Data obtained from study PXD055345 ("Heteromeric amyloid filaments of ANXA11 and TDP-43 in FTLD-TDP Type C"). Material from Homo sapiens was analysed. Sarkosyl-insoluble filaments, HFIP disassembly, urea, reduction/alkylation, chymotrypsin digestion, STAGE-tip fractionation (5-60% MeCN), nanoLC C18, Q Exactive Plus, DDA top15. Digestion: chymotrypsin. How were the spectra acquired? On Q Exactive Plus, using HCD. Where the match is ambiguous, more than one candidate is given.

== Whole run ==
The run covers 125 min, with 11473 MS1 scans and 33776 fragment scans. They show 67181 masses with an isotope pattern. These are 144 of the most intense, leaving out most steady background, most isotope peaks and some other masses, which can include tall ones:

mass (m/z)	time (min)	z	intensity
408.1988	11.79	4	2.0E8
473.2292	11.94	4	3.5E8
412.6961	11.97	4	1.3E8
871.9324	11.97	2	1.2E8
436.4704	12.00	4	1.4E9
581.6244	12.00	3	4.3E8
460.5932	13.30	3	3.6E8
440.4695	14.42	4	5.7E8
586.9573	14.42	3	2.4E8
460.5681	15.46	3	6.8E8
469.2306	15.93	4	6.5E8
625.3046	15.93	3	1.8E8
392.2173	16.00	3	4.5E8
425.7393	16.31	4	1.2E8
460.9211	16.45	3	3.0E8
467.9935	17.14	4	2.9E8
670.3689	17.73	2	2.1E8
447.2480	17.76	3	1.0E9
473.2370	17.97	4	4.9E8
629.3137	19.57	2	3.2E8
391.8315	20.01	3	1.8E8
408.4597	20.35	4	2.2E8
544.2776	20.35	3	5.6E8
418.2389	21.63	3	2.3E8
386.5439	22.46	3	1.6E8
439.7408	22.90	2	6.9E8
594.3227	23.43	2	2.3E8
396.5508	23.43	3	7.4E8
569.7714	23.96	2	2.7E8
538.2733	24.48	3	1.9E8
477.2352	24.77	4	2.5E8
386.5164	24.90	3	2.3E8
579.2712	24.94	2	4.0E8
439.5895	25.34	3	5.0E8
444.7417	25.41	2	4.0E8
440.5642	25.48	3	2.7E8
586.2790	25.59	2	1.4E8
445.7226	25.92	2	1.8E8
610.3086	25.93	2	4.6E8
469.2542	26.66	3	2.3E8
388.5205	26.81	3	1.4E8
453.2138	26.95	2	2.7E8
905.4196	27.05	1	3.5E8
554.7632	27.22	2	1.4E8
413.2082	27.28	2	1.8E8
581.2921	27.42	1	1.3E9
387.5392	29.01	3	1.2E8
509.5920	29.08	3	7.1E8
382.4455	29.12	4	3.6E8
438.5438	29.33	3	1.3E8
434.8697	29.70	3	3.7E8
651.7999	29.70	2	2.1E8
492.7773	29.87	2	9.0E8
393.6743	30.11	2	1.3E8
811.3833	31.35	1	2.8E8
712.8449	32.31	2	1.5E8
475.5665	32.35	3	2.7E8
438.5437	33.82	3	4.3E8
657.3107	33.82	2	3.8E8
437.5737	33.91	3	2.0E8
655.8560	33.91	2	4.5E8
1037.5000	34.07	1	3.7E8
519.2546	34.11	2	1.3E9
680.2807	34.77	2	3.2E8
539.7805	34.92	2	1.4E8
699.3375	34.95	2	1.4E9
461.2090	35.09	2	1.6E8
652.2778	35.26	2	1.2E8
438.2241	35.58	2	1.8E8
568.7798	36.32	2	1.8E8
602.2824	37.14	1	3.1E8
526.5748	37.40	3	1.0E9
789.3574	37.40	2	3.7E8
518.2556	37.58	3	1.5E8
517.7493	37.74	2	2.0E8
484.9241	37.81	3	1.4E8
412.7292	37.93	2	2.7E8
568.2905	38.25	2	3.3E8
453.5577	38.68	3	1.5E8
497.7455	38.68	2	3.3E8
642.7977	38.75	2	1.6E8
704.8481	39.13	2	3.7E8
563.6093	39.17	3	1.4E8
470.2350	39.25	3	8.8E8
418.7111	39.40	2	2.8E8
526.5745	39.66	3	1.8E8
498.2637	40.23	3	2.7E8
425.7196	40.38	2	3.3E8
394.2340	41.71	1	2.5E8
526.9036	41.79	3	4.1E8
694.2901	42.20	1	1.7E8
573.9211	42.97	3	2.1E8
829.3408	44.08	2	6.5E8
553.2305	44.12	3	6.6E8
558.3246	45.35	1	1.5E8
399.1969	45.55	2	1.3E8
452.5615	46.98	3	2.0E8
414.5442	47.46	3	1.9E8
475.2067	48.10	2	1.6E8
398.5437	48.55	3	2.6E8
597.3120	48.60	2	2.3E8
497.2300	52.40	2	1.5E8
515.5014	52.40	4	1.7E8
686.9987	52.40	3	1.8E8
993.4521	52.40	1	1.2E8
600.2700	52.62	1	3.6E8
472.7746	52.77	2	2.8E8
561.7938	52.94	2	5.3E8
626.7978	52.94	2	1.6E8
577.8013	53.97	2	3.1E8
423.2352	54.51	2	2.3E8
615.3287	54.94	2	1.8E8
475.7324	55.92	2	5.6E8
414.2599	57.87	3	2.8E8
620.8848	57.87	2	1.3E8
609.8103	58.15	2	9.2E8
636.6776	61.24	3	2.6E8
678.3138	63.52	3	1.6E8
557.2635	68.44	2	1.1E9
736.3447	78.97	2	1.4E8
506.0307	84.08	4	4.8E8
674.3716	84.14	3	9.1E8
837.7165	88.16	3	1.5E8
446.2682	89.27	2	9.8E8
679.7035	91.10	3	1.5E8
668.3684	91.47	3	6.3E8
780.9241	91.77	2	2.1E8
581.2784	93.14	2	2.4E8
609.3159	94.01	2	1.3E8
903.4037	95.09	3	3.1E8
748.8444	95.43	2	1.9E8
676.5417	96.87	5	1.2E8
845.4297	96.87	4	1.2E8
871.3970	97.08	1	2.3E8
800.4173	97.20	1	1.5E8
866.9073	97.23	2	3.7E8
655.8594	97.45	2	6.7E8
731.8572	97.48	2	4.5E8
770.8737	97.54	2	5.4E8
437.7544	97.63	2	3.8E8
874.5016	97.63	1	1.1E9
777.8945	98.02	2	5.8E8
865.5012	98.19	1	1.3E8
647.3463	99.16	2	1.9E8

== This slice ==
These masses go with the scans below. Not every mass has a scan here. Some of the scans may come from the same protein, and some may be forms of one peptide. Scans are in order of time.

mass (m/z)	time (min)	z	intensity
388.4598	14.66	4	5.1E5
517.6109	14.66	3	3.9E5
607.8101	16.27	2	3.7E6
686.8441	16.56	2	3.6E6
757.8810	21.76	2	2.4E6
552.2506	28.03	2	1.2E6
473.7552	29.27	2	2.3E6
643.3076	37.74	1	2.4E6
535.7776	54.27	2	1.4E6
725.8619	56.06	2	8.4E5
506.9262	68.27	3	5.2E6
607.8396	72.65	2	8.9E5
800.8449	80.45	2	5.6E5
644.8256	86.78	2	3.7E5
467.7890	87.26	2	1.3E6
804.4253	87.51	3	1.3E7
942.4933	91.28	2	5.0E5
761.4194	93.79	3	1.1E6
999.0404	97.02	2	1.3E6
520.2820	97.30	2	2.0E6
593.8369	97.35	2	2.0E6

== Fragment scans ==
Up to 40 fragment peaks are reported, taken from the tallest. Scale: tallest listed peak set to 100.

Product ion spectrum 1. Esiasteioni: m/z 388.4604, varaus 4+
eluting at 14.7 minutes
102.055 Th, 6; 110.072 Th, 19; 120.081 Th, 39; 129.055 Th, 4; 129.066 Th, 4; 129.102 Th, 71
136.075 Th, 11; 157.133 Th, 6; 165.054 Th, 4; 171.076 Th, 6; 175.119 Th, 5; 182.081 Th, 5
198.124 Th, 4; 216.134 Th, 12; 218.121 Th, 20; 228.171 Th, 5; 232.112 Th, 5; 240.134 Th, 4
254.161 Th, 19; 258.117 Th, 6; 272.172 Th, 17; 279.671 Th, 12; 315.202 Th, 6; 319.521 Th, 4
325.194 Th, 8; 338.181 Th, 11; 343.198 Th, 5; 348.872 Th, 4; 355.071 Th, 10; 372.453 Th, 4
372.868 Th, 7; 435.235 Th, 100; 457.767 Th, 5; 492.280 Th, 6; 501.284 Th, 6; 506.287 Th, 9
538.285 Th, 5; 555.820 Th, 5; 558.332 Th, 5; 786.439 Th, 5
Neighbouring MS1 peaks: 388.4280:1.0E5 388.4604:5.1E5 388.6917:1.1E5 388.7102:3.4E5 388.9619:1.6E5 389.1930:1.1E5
Putative IDs:
* SKVKDKVESDPRY	98%
Protein: Transcription elongation regulator 1 (TCERG1, O14776)
Fragment matches: 102.055 immonium E, 136.075 immonium Y, 182.081 y1, 198.124 b2-H2O, 216.134 b2, 218.121 y3++, 228.171 internal KV, 254.161 internal PR, 315.202 b3, 338.181 y2, 343.198 internal VKD, 372.868 b10+++, 435.235 y3, 457.767 b8++, 492.280 b9-H2O++, 501.284 b9++

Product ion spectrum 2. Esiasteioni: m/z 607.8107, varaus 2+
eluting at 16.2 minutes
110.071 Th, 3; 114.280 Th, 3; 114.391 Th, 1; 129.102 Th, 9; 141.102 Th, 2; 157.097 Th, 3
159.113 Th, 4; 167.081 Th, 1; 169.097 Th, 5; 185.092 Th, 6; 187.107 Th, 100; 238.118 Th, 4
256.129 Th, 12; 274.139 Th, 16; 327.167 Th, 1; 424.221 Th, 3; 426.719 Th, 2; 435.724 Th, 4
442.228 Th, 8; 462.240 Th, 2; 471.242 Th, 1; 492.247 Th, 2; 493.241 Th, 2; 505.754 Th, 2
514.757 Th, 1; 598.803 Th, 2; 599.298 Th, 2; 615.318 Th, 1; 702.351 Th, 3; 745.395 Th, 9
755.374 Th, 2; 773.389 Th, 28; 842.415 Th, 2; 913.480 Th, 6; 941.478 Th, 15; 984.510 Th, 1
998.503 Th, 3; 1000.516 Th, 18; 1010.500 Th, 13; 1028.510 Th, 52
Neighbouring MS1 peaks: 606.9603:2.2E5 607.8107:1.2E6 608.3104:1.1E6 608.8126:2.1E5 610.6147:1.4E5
Putative IDs:
* SVGRQSSAPASPA	99%
Protein: Isoform 6 of Calcium/calmodulin-dependent protein kinase type II subunit gamma (CAMK2G, Q13555-6) (or a close relative)
Fragment matches: 129.102 internal VG-CO, 157.097 internal VG, 159.113 a2, 167.081 internal SP-H2O, 169.097 b2-H2O, 185.092 internal SP, 187.107 b2, 256.129 y3-H2O, 274.139 y3, 327.167 y4-H2O, 424.221 y5-H2O, 426.719 b9-H2O++, 435.724 b9++, 442.228 y5, 462.240 b10-H2O++, 471.242 b10++, 505.754 b11-H2O++, 514.757 b11++, 598.803 p-H2O++, 599.298 p-NH3++, 615.318 b6, 702.351 b7, 745.395 a8, 755.374 b8-H2O, 773.389 b8, 913.480 a10, 941.478 b10, 1000.516 a11, 1010.500 b11-H2O, 1028.510 b11

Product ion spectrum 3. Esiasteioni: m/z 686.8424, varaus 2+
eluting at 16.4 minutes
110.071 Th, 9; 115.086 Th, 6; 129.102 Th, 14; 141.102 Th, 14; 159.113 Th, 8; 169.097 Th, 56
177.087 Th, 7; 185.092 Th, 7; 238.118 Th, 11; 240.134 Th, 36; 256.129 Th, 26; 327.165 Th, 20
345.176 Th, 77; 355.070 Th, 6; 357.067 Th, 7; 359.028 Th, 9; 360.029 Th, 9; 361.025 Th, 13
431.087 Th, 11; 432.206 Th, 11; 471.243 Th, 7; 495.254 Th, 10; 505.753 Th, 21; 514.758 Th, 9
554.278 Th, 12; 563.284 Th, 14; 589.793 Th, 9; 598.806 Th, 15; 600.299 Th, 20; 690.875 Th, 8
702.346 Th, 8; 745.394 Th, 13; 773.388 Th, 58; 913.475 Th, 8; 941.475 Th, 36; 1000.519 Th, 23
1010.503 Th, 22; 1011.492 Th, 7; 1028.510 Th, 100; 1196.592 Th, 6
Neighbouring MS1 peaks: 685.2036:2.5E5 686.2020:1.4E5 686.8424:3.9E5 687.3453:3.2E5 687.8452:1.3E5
Relative to scan 2, the neutral mass is about 158.06 Da heavier. Shared peaks include scan 2's b7, b8, b10, b10++, b11 and b11++. Moved by the same mass: scan 2's y3 to 432.206 (y5 here), y5 to 600.299 (y7 here).
Putative IDs:
* SVGRQSSAPASPAAS	90%
Protein: Isoform 6 of Calcium/calmodulin-dependent protein kinase type II subunit gamma (CAMK2G, Q13555-6) (or a close relative)
Fragment matches: 159.113 a2, 169.097 b2-H2O, 177.087 y2, 185.092 internal SP, 238.118 internal SAP-H2O, 240.134 internal APA, 256.129 internal SAP, 327.165 y4-H2O, 345.176 y4, 432.206 y5, 471.243 b10++, 495.254 internal PASPAA, 505.753 b11-H2O++, 514.758 b11++, 554.278 b12-H2O++, 563.284 b12++, 589.793 b13-H2O++, 598.806 b13++, 600.299 y7, 702.346 b7, 745.394 a8, 773.388 b8, 941.475 b10, 1000.519 a11, 1010.503 b11-H2O, 1011.492 b11-NH3, 1028.510 b11, 1196.592 b13

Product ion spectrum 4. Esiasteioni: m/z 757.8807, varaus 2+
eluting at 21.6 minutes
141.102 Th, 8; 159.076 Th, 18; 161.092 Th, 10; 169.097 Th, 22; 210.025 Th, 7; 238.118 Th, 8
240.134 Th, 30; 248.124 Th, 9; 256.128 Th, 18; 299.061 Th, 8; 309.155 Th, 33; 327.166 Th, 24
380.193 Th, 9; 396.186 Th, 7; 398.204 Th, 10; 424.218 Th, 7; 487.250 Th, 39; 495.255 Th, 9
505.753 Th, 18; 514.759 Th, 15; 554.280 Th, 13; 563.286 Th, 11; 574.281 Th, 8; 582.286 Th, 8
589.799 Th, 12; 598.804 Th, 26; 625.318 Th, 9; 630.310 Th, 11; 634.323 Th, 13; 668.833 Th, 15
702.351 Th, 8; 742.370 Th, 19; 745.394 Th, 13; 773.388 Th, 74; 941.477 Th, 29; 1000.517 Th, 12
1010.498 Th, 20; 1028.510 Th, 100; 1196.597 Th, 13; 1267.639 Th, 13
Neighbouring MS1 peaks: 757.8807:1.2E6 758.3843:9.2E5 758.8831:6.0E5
Against scan 3, the neutral mass is about 142.08 Da heavier. The peaks in common include scan 3's b7, b8, b10, b11, b11++, b12++, b13 and b13++. Shifted by that mass: scan 3's y4 to 487.250 (y6 here), y5 to 574.281 (y7 here), y7 to 742.370 (y9 here).
Putative IDs:
* SVGRQSSAPASPAASAA	99%
Protein: Isoform 6 of Calcium/calmodulin-dependent protein kinase type II subunit gamma (CAMK2G, Q13555-6) (or a close relative)
Fragment matches: 159.076 internal SA, 161.092 y2, 169.097 b2-H2O, 238.118 internal SAP-H2O, 240.134 internal APA, 248.124 y3, 256.128 internal SAP, 327.166 internal SAPA, 398.204 internal PAASA, 424.218 internal PASPA, 487.250 y6, 495.255 internal PASPAA, 505.753 b11-H2O++, 514.759 b11++, 554.280 b12-H2O++, 563.286 b12++, 574.281 y7, 589.799 b13-H2O++, 598.804 b13++, 625.318 b14-H2O++, 634.323 b14++, 668.833 b15-H2O++, 702.351 b7, 742.370 y9, 745.394 a8, 773.388 b8, 941.477 b10, 1000.517 a11, 1010.498 b11-H2O, 1028.510 b11, 1196.597 b13, 1267.639 b14

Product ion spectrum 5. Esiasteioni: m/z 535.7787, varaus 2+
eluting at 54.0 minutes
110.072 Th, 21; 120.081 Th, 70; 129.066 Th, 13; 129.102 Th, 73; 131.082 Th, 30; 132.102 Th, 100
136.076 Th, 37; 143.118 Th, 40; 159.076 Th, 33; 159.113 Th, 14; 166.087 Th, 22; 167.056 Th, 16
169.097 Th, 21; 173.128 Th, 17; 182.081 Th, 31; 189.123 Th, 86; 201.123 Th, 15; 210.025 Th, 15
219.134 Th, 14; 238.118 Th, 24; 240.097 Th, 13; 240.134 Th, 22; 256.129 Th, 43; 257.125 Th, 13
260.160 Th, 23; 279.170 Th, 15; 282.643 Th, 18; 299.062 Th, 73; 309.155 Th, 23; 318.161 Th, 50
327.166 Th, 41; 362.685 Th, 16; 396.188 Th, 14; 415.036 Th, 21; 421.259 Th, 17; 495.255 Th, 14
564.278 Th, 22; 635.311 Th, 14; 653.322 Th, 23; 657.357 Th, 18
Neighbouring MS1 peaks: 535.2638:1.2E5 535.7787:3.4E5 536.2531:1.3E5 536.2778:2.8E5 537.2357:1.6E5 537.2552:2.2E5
Putative IDs:
* SAPASPAASAAGL	99%
Protein: Isoform 6 of Calcium/calmodulin-dependent protein kinase type II subunit gamma (CAMK2G, Q13555-6) (or a close relative)
Fragment matches: 129.066 internal AG, 131.082 a2, 132.102 y1, 159.076 b2, 169.097 internal AP, 189.123 y2, 238.118 b3-H2O, 240.134 internal APA, 256.129 b3, 260.160 y3, 309.155 b4-H2O, 327.166 b4, 396.188 b5-H2O, 495.255 internal PASPAA, 564.278 b7-H2O, 635.311 b8-H2O, 653.322 b8, 657.357 y8

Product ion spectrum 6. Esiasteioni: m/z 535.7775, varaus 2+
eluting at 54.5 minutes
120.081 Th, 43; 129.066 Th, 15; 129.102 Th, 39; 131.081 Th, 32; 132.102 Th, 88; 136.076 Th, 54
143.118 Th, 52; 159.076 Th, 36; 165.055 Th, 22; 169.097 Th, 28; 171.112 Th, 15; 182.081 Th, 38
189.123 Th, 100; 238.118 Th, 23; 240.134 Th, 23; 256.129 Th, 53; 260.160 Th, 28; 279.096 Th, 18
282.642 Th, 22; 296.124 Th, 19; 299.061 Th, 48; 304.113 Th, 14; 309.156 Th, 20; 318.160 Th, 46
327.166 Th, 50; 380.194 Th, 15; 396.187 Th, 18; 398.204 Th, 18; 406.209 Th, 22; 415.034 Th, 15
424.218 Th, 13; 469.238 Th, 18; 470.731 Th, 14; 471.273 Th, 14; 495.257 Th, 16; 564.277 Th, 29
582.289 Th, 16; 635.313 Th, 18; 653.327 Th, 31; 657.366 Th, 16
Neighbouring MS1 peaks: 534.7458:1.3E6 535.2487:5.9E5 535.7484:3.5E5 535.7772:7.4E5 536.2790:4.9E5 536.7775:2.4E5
The same precursor as scan 5. Shared peaks include scan 5's b2, b3, b4, b8, y1, y2 and y3.
Putative IDs:
* SAPASPAASAAGL	99%
Protein: Isoform 6 of Calcium/calmodulin-dependent protein kinase type II subunit gamma (CAMK2G, Q13555-6) (or a close relative)
Fragment matches: 129.066 internal AG, 131.081 a2, 132.102 y1, 159.076 b2, 169.097 internal AP, 171.112 y2-H2O, 189.123 y2, 238.118 b3-H2O, 240.134 internal APA, 256.129 b3, 260.160 y3, 309.156 b4-H2O, 327.166 b4, 396.187 b5-H2O, 398.204 internal PAASA, 424.218 internal PASPA, 469.238 internal PAASAA, 495.257 internal PASPAA, 564.277 b7-H2O, 582.289 b7, 635.313 b8-H2O, 653.327 b8

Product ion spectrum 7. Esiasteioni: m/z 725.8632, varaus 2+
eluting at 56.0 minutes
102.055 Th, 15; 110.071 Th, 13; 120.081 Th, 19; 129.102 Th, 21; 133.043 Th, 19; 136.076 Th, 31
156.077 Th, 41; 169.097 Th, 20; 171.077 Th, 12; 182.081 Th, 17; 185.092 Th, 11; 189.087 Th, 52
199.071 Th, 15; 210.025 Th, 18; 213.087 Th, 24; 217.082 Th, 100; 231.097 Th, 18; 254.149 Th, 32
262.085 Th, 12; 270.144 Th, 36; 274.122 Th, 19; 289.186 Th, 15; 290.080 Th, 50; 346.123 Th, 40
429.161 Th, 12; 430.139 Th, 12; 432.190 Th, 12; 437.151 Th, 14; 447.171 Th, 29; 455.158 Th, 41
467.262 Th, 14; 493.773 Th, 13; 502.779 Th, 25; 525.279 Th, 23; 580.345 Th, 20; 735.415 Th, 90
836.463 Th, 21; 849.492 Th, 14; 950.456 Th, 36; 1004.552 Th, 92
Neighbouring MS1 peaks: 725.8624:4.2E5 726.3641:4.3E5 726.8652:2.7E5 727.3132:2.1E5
Putative IDs:
* SEETPATPIGQAIH	99%
Protein: Cytoplasmic dynein 1 heavy chain 1 (DYNC1H1, Q14204)
Fragment matches: 102.055 immonium E, 110.071 immonium H, 156.077 y1, 169.097 internal PA, 189.087 a2, 199.071 b2-H2O, 213.087 internal ET-H2O, 217.082 b2, 231.097 internal ET, 270.144 internal TPA, 346.123 b3, 429.161 b4-H2O, 447.171 b4, 467.262 internal PIGQA, 493.773 y10-H2O++, 502.779 y10++, 525.279 y5, 580.345 internal PIGQAI, 735.415 y7, 836.463 y8, 1004.552 y10

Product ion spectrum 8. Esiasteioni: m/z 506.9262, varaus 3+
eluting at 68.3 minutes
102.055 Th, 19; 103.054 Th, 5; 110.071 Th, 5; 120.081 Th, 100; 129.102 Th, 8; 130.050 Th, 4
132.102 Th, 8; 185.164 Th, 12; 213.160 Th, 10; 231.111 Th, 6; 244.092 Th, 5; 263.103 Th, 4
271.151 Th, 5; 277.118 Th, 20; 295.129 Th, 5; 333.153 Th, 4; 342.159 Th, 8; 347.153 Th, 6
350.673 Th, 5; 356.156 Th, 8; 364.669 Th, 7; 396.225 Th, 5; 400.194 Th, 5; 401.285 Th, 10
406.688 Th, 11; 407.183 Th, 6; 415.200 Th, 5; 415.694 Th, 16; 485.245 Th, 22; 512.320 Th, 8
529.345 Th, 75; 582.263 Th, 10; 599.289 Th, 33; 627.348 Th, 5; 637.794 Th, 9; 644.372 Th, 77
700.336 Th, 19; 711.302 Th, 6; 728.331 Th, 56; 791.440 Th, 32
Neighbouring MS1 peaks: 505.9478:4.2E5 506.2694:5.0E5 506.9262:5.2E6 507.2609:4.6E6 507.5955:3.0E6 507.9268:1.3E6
Putative IDs:
* GGRVDNEFDQRLL	99%
Protein: Cytoplasmic dynein 1 heavy chain 1 (DYNC1H1, Q14204)
Fragment matches: 102.055 immonium E, 120.081 immonium F, 132.102 y1, 244.092 internal NE, 263.103 internal FD, 271.151 b3, 277.118 internal EF, 356.156 b7-NH3++, 364.669 b7++, 396.225 y6++, 400.194 internal DQR, 401.285 y3, 485.245 b5, 512.320 y4-NH3, 529.345 y4, 582.263 b6-NH3, 599.289 b6, 627.348 y5-NH3, 637.794 b11++, 644.372 y5, 700.336 a7, 711.302 b7-NH3, 728.331 b7, 791.440 y6

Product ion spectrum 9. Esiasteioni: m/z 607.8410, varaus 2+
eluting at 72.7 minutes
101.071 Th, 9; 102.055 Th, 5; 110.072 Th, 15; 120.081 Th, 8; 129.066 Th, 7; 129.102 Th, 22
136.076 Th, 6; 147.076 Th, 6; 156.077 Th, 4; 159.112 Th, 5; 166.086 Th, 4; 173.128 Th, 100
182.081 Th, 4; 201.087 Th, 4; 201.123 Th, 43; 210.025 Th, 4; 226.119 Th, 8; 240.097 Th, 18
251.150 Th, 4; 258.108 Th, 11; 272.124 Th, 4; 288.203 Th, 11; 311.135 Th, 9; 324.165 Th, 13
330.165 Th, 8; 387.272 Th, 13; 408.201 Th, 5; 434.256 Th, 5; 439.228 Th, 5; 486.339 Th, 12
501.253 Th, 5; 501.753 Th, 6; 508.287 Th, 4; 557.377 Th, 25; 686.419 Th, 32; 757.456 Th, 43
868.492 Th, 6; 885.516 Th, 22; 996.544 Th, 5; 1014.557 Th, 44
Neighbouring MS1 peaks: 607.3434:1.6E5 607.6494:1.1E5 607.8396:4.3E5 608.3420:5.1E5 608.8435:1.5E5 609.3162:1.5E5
Putative IDs:
* TVEQAEAVVRL	99%
Protein: Cytoplasmic dynein 1 heavy chain 1 (DYNC1H1, Q14204)
Fragment matches: 101.071 immonium Q, 102.055 immonium E, 173.128 a2, 201.087 internal AE, 201.123 b2, 240.097 internal EQ-H2O, 258.108 internal EQ, 272.124 internal AEA, 288.203 y2, 330.165 b3, 387.272 y3, 434.256 y8-H2O++, 486.339 y4, 557.377 y5, 686.419 y6, 757.456 y7, 868.492 y8-NH3, 885.516 y8, 996.544 y9-H2O, 1014.557 y9

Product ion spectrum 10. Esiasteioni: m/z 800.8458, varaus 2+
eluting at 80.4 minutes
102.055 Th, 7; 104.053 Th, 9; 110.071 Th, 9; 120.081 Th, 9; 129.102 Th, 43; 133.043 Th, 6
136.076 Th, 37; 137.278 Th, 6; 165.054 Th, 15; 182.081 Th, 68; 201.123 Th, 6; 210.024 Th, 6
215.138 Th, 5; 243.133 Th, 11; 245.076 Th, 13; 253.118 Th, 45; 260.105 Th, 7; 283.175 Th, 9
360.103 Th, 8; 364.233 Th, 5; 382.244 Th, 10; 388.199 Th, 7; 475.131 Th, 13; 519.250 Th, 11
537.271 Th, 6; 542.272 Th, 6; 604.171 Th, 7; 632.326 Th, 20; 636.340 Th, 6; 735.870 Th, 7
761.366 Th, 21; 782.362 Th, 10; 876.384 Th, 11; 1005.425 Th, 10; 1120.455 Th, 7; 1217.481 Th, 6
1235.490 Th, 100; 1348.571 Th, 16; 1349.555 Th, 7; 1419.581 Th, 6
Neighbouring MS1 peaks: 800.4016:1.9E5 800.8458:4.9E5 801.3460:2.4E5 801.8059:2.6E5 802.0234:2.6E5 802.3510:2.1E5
Putative IDs:
* KMQMLEDEDDLAY	99%
Protein: Cytoplasmic dynein 1 heavy chain 1 (DYNC1H1, Q14204)
Fragment matches: 102.055 immonium E, 104.053 immonium M, 136.076 immonium Y, 182.081 y1, 215.138 internal LE-CO, 243.133 internal LE, 245.076 internal ED, 253.118 y2, 260.105 internal MQ, 360.103 internal DED, 388.199 b3, 475.131 internal DEDD, 632.326 b5, 761.366 b6, 876.384 b7, 1005.425 b8, 1120.455 b9, 1217.481 b10-H2O, 1235.490 b10, 1348.571 b11

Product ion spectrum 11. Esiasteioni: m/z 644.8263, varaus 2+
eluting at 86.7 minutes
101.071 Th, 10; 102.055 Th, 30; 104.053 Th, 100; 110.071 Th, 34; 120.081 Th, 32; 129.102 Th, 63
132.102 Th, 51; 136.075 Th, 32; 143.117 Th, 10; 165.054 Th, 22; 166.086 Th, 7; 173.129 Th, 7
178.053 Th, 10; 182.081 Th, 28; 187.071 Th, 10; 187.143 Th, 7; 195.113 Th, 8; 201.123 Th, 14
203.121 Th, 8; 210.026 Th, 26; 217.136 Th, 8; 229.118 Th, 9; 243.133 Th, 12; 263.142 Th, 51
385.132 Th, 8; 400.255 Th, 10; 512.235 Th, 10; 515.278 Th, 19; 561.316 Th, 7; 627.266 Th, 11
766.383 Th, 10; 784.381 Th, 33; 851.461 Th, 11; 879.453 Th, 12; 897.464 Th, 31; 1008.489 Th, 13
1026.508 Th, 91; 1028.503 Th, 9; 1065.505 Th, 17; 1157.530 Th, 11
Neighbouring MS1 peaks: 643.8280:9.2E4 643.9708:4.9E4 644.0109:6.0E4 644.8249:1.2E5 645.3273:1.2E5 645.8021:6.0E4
Putative IDs:
* KTAVDGPDLEML	99%
Protein: Peptidyl-prolyl cis-trans isomerase FKBP8 (FKBP8, Q14318)
Fragment matches: 102.055 immonium E, 104.053 immonium M, 132.102 y1, 201.123 internal DL-CO, 229.118 internal DL, 243.133 internal LE, 263.142 y2, 385.132 internal DGPD, 400.255 b4, 515.278 b5, 784.381 b8, 879.453 b9-H2O, 897.464 b9, 1008.489 b10-H2O, 1026.508 b10

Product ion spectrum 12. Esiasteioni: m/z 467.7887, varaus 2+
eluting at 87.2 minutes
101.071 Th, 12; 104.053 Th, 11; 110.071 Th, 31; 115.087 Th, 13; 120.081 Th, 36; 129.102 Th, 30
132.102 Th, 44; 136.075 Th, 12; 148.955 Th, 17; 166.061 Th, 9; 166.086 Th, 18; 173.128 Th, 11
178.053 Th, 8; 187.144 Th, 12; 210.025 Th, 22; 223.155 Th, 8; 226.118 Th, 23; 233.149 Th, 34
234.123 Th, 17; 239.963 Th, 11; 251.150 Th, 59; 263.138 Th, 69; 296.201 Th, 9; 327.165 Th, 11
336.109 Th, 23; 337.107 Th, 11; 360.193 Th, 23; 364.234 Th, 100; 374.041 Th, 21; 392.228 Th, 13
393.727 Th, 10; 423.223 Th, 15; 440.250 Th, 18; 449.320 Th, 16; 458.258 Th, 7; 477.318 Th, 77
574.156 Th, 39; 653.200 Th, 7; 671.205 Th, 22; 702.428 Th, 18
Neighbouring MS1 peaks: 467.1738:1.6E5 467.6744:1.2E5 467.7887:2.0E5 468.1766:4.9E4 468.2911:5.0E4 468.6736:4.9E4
Putative IDs:
* LHLIPQTL	98%
Protein: Cytoplasmic dynein 1 heavy chain 1 (DYNC1H1, Q14204)
Fragment matches: 101.071 immonium Q, 110.071 immonium H, 132.102 y1, 223.155 a2, 226.118 internal PQ, 233.149 y2, 251.150 b2, 327.165 internal PQT, 364.234 b3, 393.727 b7-NH3++, 440.250 y4-H2O, 449.320 a4, 458.258 y4, 477.318 b4, 702.428 b6

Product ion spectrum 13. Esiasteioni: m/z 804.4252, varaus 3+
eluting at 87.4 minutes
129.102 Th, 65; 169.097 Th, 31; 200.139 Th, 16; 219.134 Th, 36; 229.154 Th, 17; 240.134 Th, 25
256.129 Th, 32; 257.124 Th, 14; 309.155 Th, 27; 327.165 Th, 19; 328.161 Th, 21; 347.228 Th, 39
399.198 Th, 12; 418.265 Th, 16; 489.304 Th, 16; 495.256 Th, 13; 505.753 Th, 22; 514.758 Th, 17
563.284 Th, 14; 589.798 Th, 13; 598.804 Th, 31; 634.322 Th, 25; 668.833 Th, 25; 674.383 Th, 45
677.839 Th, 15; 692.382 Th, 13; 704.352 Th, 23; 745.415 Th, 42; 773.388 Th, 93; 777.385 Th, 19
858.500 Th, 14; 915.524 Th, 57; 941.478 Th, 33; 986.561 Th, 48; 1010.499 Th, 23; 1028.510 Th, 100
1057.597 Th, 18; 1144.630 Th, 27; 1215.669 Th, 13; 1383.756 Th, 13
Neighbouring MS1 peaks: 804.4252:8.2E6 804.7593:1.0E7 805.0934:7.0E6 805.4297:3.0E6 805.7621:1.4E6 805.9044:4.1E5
Compared with scan 4, the neutral mass is about 896.51 Da heavier. Shared peaks include that scan's b8, b10, b11, b11++, b12++, b13++ and b14++. Shifted by that mass: that scan's y2 to 1057.597 (y12 here), y3 to 1144.630 (y13 here), y6 to 1383.756 (y16 here).
Putative IDs:
* SVGRQSSAPASPAASAAGLAGQAAKSL	99%
Protein: Isoform 6 of Calcium/calmodulin-dependent protein kinase type II subunit gamma (CAMK2G, Q13555-6) (or a close relative)
Fragment matches: 169.097 b2-H2O, 200.139 internal AK, 219.134 y2, 240.134 internal APA, 256.129 internal SAP, 257.124 internal AGQ, 327.165 internal SAPA, 328.161 internal AGQA, 347.228 y3, 418.265 y4, 489.304 y5, 495.256 internal PASPAA, 505.753 b11-H2O++, 514.758 b11++, 563.284 b12++, 589.798 b13-H2O++, 598.804 b13++, 634.322 b14++, 668.833 b15-H2O++, 674.383 y7, 677.839 b15++, 692.382 y16++, 704.352 b16-H2O++, 745.415 y8, 773.388 b8, 777.385 b18++, 858.500 y9, 915.524 y10, 941.478 b10, 986.561 y11, 1010.499 b11-H2O, 1028.510 b11, 1057.597 y12, 1144.630 y13, 1215.669 y14, 1383.756 y16

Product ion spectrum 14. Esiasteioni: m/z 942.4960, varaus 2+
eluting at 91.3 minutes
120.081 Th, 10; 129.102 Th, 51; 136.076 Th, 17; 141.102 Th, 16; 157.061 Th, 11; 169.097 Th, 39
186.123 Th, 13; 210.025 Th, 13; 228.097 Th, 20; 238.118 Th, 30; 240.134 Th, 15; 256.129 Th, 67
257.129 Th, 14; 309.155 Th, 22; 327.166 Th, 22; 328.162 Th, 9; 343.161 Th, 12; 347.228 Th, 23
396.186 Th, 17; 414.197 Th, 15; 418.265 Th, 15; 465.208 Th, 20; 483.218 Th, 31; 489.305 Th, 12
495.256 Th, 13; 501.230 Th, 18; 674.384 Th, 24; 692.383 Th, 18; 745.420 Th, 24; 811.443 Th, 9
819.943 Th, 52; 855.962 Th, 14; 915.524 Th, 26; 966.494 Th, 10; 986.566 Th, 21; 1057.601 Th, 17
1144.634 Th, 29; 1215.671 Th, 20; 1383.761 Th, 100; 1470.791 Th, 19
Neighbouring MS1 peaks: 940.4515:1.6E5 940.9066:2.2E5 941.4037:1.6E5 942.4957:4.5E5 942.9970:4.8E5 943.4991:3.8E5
Relative to scan 13, this peptide measures about 527.28 Da lighter. Recurring here: that scan's y8, y10, y11, y12, y13, y14, y16 and y16++. Moved by the same mass: scan 13's b10 to 414.197 (b5 here), b11 to 501.230 (b6 here).
Putative IDs:
* SSAPASPAASAAGLAGQAAKSL	99%
Protein: Isoform 6 of Calcium/calmodulin-dependent protein kinase type II subunit gamma (CAMK2G, Q13555-6) (or a close relative)
Fragment matches: 141.102 internal AP-CO, 157.061 b2-H2O, 169.097 internal AP, 228.097 b3-H2O, 238.118 internal SAP-H2O, 240.134 internal APA, 256.129 internal SAP, 327.166 internal SAPA, 328.162 internal AGQA, 343.161 b4, 347.228 y3, 396.186 b5-H2O, 414.197 b5, 418.265 y4, 483.218 b6-H2O, 489.305 y5, 495.256 internal PASPAA, 501.230 b6, 674.384 y7, 692.383 y16++, 745.420 y8, 819.943 y19++, 915.524 y10, 986.566 y11, 1057.601 y12, 1144.634 y13, 1215.671 y14, 1383.761 y16, 1470.791 y17

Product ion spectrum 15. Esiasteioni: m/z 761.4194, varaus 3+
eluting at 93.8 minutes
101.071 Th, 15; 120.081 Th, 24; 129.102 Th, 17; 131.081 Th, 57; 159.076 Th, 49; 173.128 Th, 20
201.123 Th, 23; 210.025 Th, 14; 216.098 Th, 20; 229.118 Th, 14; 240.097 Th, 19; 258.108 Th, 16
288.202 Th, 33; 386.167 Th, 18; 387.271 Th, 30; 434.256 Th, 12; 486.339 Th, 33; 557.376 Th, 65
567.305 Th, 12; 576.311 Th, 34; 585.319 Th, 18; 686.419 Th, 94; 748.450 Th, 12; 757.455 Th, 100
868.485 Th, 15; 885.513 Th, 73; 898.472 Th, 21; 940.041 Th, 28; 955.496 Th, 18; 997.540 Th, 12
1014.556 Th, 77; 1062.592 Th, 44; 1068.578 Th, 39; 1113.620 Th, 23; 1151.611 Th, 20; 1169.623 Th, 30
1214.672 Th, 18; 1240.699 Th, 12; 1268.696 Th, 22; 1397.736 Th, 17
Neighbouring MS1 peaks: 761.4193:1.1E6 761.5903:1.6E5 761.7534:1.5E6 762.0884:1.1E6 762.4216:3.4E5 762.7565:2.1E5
Relative to scan 9, this peptide measures about 1067.57 Da heavier. The peaks in common include scan 9's y2, y3, y4, y5, y6, y7, y8 and y9. Moved by the same mass: scan 9's b2 to 1268.696 (b13 here), b3 to 1397.736 (b14 here).
Putative IDs:
* SAGSTPRIQGLTVEQAEAVVRL	99%
Protein: Cytoplasmic dynein 1 heavy chain 1 (DYNC1H1, Q14204)
Fragment matches: 101.071 immonium Q, 131.081 a2, 159.076 b2, 173.128 internal TV-CO, 201.123 internal TV, 216.098 b3, 229.118 internal VE, 240.097 internal EQ-H2O, 258.108 internal EQ, 288.202 y2, 386.167 b5-H2O, 387.271 y3, 434.256 y8-H2O++, 486.339 y4, 557.376 y5, 576.311 b12-H2O++, 585.319 b12++, 686.419 y6, 757.455 y7, 868.485 y8-NH3, 885.513 y8, 898.472 b9, 940.041 y17++, 955.496 b10, 1014.556 y9, 1062.592 y20++, 1068.578 b11, 1113.620 y10, 1151.611 b12-H2O, 1169.623 b12, 1214.672 y11, 1240.699 a13, 1268.696 b13, 1397.736 b14

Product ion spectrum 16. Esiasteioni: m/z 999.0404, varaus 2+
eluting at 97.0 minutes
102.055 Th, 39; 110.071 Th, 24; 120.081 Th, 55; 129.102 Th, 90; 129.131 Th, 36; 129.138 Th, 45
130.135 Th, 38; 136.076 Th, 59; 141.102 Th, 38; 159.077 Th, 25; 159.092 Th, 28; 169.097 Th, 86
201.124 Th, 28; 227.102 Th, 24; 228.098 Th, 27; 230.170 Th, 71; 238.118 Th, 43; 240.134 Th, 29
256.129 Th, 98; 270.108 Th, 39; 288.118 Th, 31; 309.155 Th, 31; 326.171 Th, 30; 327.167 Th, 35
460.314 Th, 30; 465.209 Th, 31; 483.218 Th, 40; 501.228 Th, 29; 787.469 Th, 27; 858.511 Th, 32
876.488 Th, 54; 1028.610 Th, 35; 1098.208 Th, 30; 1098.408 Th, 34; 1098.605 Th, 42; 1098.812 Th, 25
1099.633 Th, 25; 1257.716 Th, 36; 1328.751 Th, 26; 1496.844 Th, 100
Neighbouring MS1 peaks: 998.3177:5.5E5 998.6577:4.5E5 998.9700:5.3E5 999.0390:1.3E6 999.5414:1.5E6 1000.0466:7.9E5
Against scan 14, the neutral mass is about 113.09 Da heavier. Shared peaks include that scan's b6. Moved by the same mass: that scan's y3 to 460.314 (y4 here), y7 to 787.469 (y8 here), y8 to 858.511 (y9 here), y10 to 1028.610 (y11 here), y11 to 1099.633 (y12 here).
Putative IDs:
* SSAPASPAASAAGLAGQAAKSLL	90%
Protein: Isoform 6 of Calcium/calmodulin-dependent protein kinase type II subunit gamma (CAMK2G, Q13555-6) (or a close relative)
Fragment matches: 228.098 b3-H2O, 238.118 internal SAP-H2O, 240.134 internal APA, 256.129 internal SAP, 327.167 internal SAPA, 460.314 y4, 483.218 b6-H2O, 501.228 b6, 787.469 y8, 858.511 y9, 876.488 y20++, 1028.610 y11, 1099.633 y12, 1257.716 y14, 1328.751 y15, 1496.844 y17

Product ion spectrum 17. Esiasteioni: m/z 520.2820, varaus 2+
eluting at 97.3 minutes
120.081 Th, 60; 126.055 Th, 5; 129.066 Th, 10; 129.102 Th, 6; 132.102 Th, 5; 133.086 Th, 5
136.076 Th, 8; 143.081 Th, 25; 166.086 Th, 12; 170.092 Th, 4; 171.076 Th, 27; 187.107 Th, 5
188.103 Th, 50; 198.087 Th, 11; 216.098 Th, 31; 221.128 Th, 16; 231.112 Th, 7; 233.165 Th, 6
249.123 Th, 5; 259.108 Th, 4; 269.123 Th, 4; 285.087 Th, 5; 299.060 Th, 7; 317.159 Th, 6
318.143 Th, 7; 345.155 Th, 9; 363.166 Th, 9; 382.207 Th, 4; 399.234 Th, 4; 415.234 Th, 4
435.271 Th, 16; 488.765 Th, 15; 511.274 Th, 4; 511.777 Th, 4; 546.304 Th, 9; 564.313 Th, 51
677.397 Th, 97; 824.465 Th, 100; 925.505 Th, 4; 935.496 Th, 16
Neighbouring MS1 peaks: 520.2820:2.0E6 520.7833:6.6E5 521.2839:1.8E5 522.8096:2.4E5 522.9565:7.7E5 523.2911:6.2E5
Putative IDs:
* NTFLERLF	99%
Protein: Cytoplasmic dynein 1 heavy chain 1 (DYNC1H1, Q14204)
Fragment matches: 120.081 immonium F, 166.086 y1, 188.103 a2, 198.087 b2-H2O, 216.098 b2, 221.128 internal TF-CO, 231.112 internal TF-H2O, 249.123 internal TF, 345.155 b3-H2O, 363.166 b3, 399.234 internal LER, 435.271 y3, 511.274 p-H2O++, 511.777 p-H2O++ 13C, 546.304 y4-H2O, 564.313 y4, 677.397 y5, 824.465 y6, 925.505 y7

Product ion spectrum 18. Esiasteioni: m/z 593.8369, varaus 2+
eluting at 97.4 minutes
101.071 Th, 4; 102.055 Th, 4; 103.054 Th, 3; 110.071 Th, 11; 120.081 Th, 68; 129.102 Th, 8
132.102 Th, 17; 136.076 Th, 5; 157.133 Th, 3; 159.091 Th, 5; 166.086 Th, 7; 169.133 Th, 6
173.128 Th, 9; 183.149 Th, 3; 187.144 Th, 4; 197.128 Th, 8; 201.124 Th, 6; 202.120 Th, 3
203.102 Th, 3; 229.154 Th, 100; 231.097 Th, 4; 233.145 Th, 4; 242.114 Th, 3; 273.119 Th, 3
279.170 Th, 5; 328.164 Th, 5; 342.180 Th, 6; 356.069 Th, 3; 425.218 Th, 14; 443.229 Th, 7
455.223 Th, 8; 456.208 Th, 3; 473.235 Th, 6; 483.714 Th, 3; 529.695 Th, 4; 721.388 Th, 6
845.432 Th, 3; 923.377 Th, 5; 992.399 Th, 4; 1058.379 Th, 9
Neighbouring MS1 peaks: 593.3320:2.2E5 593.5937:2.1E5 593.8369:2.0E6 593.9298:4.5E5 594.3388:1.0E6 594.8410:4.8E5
Putative IDs:
* SLSNAISTALPL	90%
Protein: Cytoplasmic dynein 1 heavy chain 1 (DYNC1H1, Q14204)
Fragment matches: 132.102 y1, 173.128 a2, 201.124 b2, 229.154 y2, 273.119 internal SNA, 455.223 b5-H2O, 456.208 b5-NH3, 473.235 b5, 845.432 b9

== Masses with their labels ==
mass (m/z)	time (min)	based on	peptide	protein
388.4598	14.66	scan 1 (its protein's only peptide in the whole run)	SKVKDKVESDPRY	TCERG1 (rests on one peptide)
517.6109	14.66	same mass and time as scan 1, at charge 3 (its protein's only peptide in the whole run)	SKVKDKVESDPRY	TCERG1 (rests on one peptide)
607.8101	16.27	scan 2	SVGRQSSAPASPA	CAMK2G (or a close relative)
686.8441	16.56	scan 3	SVGRQSSAPASPAAS	CAMK2G (or a close relative)
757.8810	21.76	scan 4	SVGRQSSAPASPAASAA	CAMK2G (or a close relative)
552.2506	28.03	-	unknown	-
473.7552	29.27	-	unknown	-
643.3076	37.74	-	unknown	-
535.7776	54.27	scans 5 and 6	SAPASPAASAAGL	CAMK2G (or a close relative)
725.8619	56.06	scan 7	SEETPATPIGQAIH	DYNC1H1
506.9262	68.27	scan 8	GGRVDNEFDQRLL	DYNC1H1
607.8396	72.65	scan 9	TVEQAEAVVRL	DYNC1H1
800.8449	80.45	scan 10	KMQMLEDEDDLAY	DYNC1H1
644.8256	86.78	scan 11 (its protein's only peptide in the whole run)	KTAVDGPDLEML	FKBP8 (rests on one peptide)
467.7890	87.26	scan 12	LHLIPQTL	DYNC1H1
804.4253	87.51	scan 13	SVGRQSSAPASPAASAAGLAGQAAKSL	CAMK2G (or a close relative)
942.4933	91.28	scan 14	SSAPASPAASAAGLAGQAAKSL	CAMK2G (or a close relative)
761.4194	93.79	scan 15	SAGSTPRIQGLTVEQAEAVVRL	DYNC1H1
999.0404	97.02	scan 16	SSAPASPAASAAGLAGQAAKSLL	CAMK2G (or a close relative)
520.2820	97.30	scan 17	NTFLERLF	DYNC1H1
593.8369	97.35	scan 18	SLSNAISTALPL	DYNC1H1

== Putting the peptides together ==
- Scans 2, 3, 4, 5, 6, 13, 14 and 16: 7 peptides of Isoform 6 of Calcium/calmodulin-dependent protein kinase type II subunit gamma (CAMK2G, Q13555-6). These scans cover residues 315-342 of its 588 residues. Each could also come from a close relative.
- Scans 7, 8, 9, 10, 12, 15, 17 and 18: 8 peptides of Cytoplasmic dynein 1 heavy chain 1 (DYNC1H1, Q14204). These scans cover residues 3917-3938, 3975-3988, 4253-4273, 4345-4357, 4388-4395 and 4576-4587 of its 4646 residues.